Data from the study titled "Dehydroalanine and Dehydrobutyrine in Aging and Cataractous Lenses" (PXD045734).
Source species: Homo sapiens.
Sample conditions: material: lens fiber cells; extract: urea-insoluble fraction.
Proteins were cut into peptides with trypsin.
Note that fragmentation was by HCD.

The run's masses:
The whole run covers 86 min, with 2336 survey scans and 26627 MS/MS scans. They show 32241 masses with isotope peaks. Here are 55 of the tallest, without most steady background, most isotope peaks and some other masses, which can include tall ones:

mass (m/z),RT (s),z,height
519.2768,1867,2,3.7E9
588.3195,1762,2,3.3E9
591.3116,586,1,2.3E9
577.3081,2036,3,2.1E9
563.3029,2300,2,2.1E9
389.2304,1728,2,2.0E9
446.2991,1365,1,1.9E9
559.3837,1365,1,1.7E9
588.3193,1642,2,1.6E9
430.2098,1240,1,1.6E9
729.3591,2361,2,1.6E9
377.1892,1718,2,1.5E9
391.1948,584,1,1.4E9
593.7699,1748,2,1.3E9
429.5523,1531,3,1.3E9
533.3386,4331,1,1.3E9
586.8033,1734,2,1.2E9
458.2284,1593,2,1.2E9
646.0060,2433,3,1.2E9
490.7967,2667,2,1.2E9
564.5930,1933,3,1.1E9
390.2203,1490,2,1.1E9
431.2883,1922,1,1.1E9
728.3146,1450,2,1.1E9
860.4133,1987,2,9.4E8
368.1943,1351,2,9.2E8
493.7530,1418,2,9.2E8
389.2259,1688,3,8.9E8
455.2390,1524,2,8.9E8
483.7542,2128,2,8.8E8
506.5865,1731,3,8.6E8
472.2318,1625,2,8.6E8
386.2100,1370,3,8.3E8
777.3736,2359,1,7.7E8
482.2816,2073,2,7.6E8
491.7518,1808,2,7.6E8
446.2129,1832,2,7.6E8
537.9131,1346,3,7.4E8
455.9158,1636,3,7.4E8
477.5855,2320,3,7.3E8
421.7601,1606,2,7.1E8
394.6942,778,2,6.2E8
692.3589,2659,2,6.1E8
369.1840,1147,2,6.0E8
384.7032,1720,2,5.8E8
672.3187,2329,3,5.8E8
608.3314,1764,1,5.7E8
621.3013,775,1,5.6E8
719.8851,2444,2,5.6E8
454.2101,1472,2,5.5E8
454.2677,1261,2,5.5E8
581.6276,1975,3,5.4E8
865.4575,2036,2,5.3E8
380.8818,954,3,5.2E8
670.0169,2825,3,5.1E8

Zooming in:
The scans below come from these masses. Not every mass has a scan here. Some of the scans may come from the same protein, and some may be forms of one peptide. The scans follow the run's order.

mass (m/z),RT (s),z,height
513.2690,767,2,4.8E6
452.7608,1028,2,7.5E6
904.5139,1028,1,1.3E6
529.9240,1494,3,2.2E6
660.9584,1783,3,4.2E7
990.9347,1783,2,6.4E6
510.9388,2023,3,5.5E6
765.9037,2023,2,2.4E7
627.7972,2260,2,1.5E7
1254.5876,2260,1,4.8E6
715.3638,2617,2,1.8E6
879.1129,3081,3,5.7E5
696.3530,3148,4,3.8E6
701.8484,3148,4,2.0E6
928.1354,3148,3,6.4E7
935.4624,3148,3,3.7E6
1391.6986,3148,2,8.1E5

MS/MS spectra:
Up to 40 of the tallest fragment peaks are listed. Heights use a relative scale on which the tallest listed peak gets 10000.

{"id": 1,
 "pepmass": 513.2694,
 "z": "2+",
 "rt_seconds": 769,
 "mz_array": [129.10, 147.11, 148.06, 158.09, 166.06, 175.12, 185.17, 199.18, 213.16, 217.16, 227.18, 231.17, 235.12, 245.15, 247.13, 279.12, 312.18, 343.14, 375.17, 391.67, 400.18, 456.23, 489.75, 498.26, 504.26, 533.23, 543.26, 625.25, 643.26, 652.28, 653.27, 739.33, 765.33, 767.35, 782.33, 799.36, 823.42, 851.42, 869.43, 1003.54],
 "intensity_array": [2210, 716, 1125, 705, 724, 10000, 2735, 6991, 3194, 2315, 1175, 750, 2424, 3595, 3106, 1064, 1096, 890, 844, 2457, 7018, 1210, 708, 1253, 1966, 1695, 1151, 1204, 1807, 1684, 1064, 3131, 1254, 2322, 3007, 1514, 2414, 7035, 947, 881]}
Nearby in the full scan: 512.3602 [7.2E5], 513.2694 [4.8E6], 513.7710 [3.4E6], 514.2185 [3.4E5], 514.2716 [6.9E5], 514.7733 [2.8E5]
Top candidate: (+57.02)-VENKWHR
Posterior probability: 90%
Other contenders: nothing close
What each peak is: 175.12 y1, 851.42 b6, 400.18 b3, 823.42 a6, 129.10 a1, 504.26 precursor-H2O^2+, 498.26 y3, 312.18 y2, 869.43 y6, 158.09 y1-NH3

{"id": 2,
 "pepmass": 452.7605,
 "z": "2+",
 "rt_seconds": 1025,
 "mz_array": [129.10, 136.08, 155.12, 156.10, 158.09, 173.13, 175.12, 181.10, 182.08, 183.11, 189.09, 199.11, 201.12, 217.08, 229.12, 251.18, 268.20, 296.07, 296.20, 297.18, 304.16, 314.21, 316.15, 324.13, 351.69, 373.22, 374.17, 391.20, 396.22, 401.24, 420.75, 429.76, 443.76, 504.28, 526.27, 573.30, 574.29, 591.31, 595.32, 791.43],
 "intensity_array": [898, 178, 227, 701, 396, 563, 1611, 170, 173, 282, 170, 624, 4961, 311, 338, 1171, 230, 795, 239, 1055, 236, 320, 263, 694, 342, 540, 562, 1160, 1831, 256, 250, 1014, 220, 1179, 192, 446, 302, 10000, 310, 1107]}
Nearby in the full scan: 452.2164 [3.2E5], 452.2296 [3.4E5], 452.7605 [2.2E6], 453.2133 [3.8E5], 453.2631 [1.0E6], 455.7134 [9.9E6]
Top candidate: LSLSLSQ(+0.98)R
Posterior probability: 99%
Other contenders: nothing close
What each peak is: 591.31 y5, 201.12 b2, 396.22 y7^2+, 175.12 y1, 504.28 y4, 391.20 y3, 791.43 y7, 173.13 a2, 374.17 y3-NH3, 573.30 y5-H2O, 158.09 y1-NH3, 314.21 b3, 217.08 internal SQ(+0.98), 574.29 y5-NH3, 183.11 b2-H2O, 401.24 b4, 296.20 b3-H2O, 304.16 y2, 443.76 precursor-H2O^2+, 189.09 internal SQ(+0.98)-CO

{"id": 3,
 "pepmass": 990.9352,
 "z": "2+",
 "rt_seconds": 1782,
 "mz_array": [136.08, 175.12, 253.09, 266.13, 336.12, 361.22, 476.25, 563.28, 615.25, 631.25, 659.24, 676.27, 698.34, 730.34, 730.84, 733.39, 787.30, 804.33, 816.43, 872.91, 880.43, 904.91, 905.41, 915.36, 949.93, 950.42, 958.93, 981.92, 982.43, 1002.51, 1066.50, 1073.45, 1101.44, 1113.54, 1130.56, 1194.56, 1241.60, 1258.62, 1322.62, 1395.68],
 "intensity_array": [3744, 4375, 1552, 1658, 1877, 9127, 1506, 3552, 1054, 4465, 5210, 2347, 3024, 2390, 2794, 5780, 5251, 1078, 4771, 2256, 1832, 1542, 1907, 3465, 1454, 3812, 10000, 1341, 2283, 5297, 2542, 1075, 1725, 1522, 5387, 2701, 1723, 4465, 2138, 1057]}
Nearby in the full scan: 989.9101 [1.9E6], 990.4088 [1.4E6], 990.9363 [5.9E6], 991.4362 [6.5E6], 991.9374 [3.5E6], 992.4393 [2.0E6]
Top candidate: GDYADHQQWM(+15.99)GLSDSVR
Posterior probability: 99%
Other contenders: nothing close
What each peak is: 958.93 precursor-CH4SO^2+, 361.22 y3, 733.39 y7, 1130.56 y10-CH4SO, 1002.51 y9-CH4SO, 787.30 b7, 659.24 b6, 816.43 y8-CH4SO, 631.25 a6, 1258.62 y11-CH4SO, 175.12 y1, 136.08 imm Y, 563.28 y5, 915.36 b8, 698.34 y12-CH4SO^2+, 730.84 y12^2+ isotope, 1194.56 y10, 1066.50 y9, 730.34 y12^2+, 982.43 precursor-NH3^2+, 872.91 y15-CH4SO^2+, 1322.62 y11, 905.41 y15^2+ isotope, 336.12 b3, 880.43 y8, 1101.44 b9, 266.13 internal HQ, 253.09 internal DH, 904.91 y15^2+, 476.25 y4, 981.92 precursor-H2O^2+, 1073.45 a9, 1395.68 y12-CH4SO

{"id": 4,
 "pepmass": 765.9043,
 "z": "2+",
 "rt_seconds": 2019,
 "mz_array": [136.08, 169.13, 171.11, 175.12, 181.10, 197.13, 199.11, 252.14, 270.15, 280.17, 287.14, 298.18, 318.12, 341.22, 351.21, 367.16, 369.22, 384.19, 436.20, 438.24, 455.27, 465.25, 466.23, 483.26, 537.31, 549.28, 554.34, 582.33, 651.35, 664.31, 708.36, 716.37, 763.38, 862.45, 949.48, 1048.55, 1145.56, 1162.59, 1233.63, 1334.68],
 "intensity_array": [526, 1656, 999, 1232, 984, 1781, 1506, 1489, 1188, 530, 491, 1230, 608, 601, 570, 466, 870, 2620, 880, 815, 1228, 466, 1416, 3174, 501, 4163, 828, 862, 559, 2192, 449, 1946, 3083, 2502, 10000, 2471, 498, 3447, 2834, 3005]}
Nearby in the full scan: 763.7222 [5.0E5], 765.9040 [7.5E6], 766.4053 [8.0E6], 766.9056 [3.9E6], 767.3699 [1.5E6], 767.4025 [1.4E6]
Top candidate: VPTANVSVVDLTC(+57.02)R
Posterior probability: 99%
Other contenders: nothing close
What each peak is: 949.48 y8, 549.28 y4, 1162.59 y10, 483.26 b5, 763.38 y6, 1334.68 y12, 1233.63 y11, 384.19 internal PTAN, 862.45 y7, 1048.55 y9, 664.31 y5, 716.37 y13^2+, 197.13 b2, 169.13 a2, 199.11 internal PT, 252.14 internal PTA-H2O, 466.23 b5-NH3, 175.12 y1, 298.18 b3, 455.27 a5, 270.15 internal PTA, 171.11 internal PT-CO, 181.10 internal PT-H2O, 436.20 y3, 369.22 b4, 582.33 b6, 318.12 y2-NH3, 341.22 a4, 351.21 b4-H2O, 651.35 b7-H2O, 280.17 b3-H2O, 1145.56 y10-NH3, 287.14 internal TAN, 465.25 b5-H2O

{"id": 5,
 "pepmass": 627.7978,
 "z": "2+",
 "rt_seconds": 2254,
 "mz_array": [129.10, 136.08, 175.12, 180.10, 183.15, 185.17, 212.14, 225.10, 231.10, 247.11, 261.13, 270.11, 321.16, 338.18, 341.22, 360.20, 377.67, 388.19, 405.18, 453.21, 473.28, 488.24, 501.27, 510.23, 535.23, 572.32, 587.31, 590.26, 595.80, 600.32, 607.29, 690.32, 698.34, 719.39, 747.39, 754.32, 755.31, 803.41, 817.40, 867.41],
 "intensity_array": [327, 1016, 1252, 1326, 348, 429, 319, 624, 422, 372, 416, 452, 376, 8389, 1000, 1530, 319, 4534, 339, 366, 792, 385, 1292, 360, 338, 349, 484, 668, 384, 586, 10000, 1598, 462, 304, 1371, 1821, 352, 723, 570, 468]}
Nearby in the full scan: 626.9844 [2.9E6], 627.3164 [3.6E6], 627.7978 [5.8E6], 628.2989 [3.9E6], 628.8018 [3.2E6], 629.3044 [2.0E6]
Top candidate: (-17.03)-QYLLM(+15.99)PGDYR
Posterior probability: 99%
Other contenders: nothing close
What each peak is: 607.29 y5, 338.18 y2, 388.19 b3, 754.32 y6, 690.32 y6-CH4SO, 360.20 a3, 501.27 b4, 175.12 y1, 136.08 imm Y, 473.28 a4, 803.41 y7-CH4SO, 590.26 y5-NH3, 867.41 y7, 270.11 internal PGD, 261.13 internal LM(+15.99), 595.80 precursor-CH4SO^2+, 321.16 y2-NH3, 247.11 a2, 453.21 y3, 510.23 y4, 377.67 y6^2+

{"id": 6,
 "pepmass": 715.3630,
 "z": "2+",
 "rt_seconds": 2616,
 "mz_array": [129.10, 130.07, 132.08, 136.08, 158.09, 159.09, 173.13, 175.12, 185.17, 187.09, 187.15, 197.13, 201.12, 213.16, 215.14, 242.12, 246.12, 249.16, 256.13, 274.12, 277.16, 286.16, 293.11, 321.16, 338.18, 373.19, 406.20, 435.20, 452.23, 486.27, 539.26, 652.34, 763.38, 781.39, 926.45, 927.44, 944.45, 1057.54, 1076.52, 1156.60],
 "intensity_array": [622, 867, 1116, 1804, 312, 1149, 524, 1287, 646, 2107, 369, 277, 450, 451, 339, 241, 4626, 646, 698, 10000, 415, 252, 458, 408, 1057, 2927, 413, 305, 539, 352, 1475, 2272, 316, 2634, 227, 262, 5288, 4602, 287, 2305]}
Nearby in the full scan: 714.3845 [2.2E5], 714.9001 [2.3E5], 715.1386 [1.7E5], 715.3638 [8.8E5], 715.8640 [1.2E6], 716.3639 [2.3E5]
Top candidate: SWVLYELSNYR
Posterior probability: 99%
Other contenders: nothing close
What each peak is: 274.12 b2, 944.45 y7, 246.12 a2, 1057.54 y8, 373.19 b3, 781.39 y6, 1156.60 y9, 652.34 y5, 136.08 imm Y, 539.26 y4, 175.12 y1, 159.09 imm W, 338.18 y2, 185.17 internal VL-CO, 249.16 internal LY-CO, 452.23 y3, 173.13 internal LS-CO, 293.11 internal YE, 213.16 internal VL, 201.12 internal LS, 277.16 internal LY, 406.20 internal LYE, 321.16 y2-NH3, 486.27 b4, 763.38 y6-H2O, 158.09 y1-NH3, 435.20 y3-NH3, 286.16 internal WV

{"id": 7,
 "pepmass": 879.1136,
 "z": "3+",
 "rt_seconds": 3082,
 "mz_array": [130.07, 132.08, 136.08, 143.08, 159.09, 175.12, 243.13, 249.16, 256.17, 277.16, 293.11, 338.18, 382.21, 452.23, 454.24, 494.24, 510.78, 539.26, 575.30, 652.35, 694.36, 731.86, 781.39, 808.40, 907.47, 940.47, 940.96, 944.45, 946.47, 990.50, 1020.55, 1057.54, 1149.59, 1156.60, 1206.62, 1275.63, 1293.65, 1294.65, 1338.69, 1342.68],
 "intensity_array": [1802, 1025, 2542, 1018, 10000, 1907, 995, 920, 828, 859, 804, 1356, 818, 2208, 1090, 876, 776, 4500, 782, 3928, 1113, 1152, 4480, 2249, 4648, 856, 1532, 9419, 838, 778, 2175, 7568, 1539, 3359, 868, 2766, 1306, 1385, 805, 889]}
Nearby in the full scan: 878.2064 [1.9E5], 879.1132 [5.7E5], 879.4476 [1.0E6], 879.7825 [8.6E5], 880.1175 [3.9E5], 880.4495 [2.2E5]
Relative to scan 6, the neutral mass is about 1205.61 Da heavier. The peaks in common include scan 6's y2, y3, y4, y5, y6, y7, y8 and y9.
Top candidate: NEIHSLNVLEGSWVLYELSNYR
Posterior probability: 99%
Other contenders: nothing close
What each peak is: 159.09 imm W, 944.45 y7, 1057.54 y8, 907.47 b8, 539.26 y4, 781.39 y6, 652.35 y5, 1156.60 y9, 1275.63 b12-H2O, 136.08 imm Y, 808.40 b7, 452.23 y3, 1020.55 b9, 175.12 y1, 1149.59 b10, 1294.65 b12 isotope, 338.18 y2, 1293.65 b12, 694.36 b6, 454.24 b8^2+, 243.13 internal EI, 249.16 internal LY-CO, 1342.68 y10, 494.24 b4, 1206.62 b11, 277.16 internal LY, 293.11 internal YE, 575.30 b10^2+, 510.78 b9^2+

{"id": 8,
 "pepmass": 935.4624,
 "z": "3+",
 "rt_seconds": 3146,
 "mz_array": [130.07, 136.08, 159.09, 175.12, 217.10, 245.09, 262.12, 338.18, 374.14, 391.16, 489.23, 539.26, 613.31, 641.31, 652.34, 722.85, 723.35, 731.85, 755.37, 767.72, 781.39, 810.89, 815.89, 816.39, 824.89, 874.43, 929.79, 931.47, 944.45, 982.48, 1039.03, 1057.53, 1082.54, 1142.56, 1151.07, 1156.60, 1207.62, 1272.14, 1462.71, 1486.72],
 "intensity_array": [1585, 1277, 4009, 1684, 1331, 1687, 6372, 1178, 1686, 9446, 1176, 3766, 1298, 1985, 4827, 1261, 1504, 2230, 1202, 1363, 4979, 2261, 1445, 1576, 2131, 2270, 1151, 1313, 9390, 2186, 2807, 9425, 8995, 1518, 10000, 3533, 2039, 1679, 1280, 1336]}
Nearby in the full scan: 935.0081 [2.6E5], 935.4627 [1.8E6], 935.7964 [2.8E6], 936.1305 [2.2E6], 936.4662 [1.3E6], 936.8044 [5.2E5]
Compared with scan 7, the neutral mass is about 169.05 Da heavier. Recurring here: scan 7's y1, y2, y4, y5, y6, y7, y8 and y9. Shifted by that mass: scan 7's b12 to 1462.71 (b13 here).
Top candidate: FNEIHSLNVLEGSWVLYELSNYR and a sodium ion in place of a proton (+21.982 Da), position not fixed by the fragments
Posterior probability: 90%
Other contenders: nothing close
What each peak is: 1151.07 y19^2+, 391.16 b3, 1057.53 y8, 944.45 y7, 1082.54 y18^2+, 262.12 b2, 781.39 y6, 652.34 y5, 159.09 imm W, 539.26 y4, 1156.60 y9, 1039.03 y17^2+, 874.43 b15^2+, 731.85 b13^2+, 982.48 y16^2+, 824.89 b14^2+, 1207.62 y20^2+, 641.31 b5, 245.09 b2-NH3, 374.14 b3-NH3, 175.12 y1, 1272.14 y21^2+, 816.39 b14-H2O^2+ isotope, 1142.56 y19-NH3^2+, 723.35 b13-H2O^2+ isotope, 815.89 b14-H2O^2+, 613.31 a5, 1462.71 b13, 136.08 imm Y, 722.85 b13-H2O^2+, 338.18 y2, 929.79 precursor-NH3^3+

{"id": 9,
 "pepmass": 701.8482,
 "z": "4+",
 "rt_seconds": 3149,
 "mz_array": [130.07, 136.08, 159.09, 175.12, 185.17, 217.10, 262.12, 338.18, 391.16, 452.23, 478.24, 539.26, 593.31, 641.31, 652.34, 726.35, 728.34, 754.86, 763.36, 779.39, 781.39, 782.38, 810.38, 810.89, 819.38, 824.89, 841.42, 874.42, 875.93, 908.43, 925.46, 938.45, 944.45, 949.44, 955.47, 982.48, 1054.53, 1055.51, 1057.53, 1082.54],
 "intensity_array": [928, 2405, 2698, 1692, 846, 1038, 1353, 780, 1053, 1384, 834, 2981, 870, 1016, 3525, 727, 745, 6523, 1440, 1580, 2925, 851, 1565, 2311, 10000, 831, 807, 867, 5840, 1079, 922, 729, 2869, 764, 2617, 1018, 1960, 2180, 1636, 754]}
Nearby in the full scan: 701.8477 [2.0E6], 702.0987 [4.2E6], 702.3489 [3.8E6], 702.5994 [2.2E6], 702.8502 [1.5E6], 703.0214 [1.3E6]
The same neutral mass and time as scan 8, whose y2, y4, y5, y6, y7, y8, y16^2+ and y18^2+ recur. So it is probably the same peptide, though this scan can't settle it alone.
Top candidate: unassigned

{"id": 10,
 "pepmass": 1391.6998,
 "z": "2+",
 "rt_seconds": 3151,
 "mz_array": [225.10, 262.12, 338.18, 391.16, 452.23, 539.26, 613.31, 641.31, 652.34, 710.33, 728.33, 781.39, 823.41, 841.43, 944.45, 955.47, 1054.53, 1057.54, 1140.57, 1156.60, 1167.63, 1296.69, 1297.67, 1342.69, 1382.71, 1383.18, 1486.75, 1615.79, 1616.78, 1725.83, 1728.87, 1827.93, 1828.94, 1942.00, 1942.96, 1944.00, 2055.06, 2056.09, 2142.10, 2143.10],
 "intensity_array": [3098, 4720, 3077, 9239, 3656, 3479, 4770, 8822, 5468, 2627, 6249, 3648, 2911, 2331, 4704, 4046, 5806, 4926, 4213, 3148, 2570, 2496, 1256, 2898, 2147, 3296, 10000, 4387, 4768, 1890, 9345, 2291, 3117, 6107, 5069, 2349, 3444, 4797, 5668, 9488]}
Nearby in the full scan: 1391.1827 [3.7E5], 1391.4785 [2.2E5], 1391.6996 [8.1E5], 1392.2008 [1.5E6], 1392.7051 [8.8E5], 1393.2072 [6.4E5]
Compared with scan 8, this peptide measures about 21.98 Da lighter. The peaks in common include that scan's b5, y2, y4, y5, y6, y7, y8 and y9.
Top candidate: FNEIHSLNVLEGSWVLYELSNYR
Posterior probability: 99%
Other contenders: nothing close
What each peak is: 1486.75 y12, 2143.10 y18 isotope, 1728.87 y14, 391.16 b3, 641.31 b5, 728.33 b6, 1942.00 y16, 1054.53 b9, 2142.10 y18, 652.34 y5, 1057.54 y8, 613.31 a5, 1616.78 y13 isotope, 262.12 b2, 944.45 y7, 1615.79 y13, 955.47 b8, 452.23 y3, 781.39 y6, 539.26 y4, 2055.06 y17, 1383.18 precursor-NH3^2+, 1156.60 y9, 1828.94 y15 isotope, 225.10 internal HS, 338.18 y2, 823.41 b7-H2O, 1342.69 y10, 710.33 b6-H2O, 1167.63 b10, 1296.69 b11, 841.43 b7, 1827.93 y15, 1382.71 precursor-H2O^2+

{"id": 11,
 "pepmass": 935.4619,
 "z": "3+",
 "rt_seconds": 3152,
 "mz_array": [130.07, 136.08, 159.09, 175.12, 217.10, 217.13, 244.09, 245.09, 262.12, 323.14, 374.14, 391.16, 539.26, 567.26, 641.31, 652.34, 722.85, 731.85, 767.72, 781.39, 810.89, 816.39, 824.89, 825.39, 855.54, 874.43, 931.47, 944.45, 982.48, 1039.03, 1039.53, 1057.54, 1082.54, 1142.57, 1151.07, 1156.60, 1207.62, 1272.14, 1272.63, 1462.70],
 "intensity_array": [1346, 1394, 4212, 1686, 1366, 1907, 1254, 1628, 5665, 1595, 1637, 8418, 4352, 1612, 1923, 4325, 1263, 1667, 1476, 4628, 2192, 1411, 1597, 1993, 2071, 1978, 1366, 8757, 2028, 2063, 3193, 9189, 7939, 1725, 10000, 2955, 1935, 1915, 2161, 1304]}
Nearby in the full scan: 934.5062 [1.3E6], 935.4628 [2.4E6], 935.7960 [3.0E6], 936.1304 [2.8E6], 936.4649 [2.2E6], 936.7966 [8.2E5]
The same precursor as scan 8 and at about the same time. Recurring here: that scan's y8, y9, y16^2+, y17^2+, y18^2+, y19^2+, y20^2+ and y21^2+.
Top candidate: FNEIHSLNVLEGSWVLYELSNYR with a sodium ion in place of a proton (+21.982 Da); the site is not settled
Posterior probability: 90%
Other contenders: nothing close
What each peak is: 1151.07 y19^2+, 1057.54 y8, 944.45 y7, 391.16 b3, 1082.54 y18^2+, 262.12 b2, 781.39 y6, 539.26 y4, 652.34 y5, 159.09 imm W, 1039.53 y8-H2O, 1156.60 y9, 1039.03 y17^2+, 982.48 y16^2+, 825.39 b14^2+ isotope, 874.43 b15^2+, 1207.62 y20^2+, 641.31 b5, 1272.14 y21^2+, 1142.57 y19-NH3^2+, 175.12 y1, 731.85 b13^2+, 374.14 b3-NH3, 245.09 b2-NH3, 824.89 b14^2+, 136.08 imm Y, 1462.70 b13, 722.85 b13-H2O^2+, 244.09 internal NE

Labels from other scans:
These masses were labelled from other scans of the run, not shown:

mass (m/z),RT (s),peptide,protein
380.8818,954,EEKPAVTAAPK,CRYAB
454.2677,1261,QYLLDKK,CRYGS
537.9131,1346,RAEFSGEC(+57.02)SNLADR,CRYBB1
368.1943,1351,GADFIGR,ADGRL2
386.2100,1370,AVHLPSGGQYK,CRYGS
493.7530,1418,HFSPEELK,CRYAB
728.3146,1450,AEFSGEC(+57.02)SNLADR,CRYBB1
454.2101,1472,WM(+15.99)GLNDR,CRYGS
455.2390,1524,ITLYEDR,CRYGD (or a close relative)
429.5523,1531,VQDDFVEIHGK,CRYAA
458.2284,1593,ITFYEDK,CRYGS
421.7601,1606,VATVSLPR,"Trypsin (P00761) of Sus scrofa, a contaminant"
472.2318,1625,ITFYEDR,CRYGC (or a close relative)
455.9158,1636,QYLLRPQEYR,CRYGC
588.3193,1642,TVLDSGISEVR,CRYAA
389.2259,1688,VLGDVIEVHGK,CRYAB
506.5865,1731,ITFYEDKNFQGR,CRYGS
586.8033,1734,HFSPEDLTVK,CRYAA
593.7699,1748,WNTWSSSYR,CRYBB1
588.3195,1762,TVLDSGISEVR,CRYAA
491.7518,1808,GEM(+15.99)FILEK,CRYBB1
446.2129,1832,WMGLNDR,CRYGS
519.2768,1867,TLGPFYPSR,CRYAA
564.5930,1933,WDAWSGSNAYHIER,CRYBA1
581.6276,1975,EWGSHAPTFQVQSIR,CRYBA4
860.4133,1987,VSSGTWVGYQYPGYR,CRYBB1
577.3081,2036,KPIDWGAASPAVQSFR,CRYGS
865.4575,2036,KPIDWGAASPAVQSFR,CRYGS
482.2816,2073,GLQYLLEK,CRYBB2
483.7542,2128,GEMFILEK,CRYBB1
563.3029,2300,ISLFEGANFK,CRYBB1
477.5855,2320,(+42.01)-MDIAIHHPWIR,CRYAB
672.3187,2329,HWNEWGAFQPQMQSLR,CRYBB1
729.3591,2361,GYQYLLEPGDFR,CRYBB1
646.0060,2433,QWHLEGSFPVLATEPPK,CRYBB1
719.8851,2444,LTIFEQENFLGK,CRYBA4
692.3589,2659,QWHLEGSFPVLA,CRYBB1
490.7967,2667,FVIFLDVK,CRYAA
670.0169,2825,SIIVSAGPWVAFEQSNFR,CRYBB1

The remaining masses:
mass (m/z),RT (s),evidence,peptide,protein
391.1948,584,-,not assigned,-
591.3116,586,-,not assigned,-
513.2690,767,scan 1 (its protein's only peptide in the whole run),(+57.02)-VENKWHR,TDRD7 (rests on one peptide)
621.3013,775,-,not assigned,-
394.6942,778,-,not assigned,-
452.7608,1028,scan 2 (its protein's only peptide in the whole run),LSLSLSQ(+0.98)R,SPEG (rests on one peptide)
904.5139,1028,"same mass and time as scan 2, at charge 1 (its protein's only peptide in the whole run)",LSLSLSQ(+0.98)R,SPEG (rests on one peptide)
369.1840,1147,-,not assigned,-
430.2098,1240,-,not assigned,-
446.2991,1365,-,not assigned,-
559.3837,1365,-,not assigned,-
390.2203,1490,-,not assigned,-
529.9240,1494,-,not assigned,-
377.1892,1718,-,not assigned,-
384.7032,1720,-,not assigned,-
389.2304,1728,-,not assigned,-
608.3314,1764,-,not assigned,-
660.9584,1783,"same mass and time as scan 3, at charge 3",GDYADHQQWM(+15.99)GLSDSVR,CRYGD
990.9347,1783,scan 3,GDYADHQQWM(+15.99)GLSDSVR,CRYGD
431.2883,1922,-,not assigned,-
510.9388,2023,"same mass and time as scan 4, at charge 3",VPTANVSVVDLTC(+57.02)R,GAPDH
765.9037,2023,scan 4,VPTANVSVVDLTC(+57.02)R,GAPDH
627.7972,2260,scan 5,(-17.03)-QYLLM(+15.99)PGDYR,CRYGD
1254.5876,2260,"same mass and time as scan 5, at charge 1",(-17.03)-QYLLM(+15.99)PGDYR,CRYGD
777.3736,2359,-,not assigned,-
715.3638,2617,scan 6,SWVLYELSNYR,CRYGD
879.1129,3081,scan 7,NEIHSLNVLEGSWVLYELSNYR,CRYGD
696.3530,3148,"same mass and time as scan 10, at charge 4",FNEIHSLNVLEGSWVLYELSNYR,CRYGD
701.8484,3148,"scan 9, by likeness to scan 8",FNEIHSLNVLEGSWVLYELSNYR with a sodium ion in place of a proton (+21.982 Da); the site is not settled,CRYGD
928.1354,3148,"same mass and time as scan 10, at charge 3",FNEIHSLNVLEGSWVLYELSNYR,CRYGD
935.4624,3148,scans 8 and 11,"FNEIHSLNVLEGSWVLYELSNYR plus a sodium ion in place of a proton (+21.982 Da), site not determined",CRYGD
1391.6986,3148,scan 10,FNEIHSLNVLEGSWVLYELSNYR,CRYGD
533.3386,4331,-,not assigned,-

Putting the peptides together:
- Scans 3, 5, 6, 7, 8, 10 and 11: 5 peptides of Gamma-crystallin D (CRYGD, P07320). These scans cover residues 61-77, 118-140 and 143-152 of its 174 residues.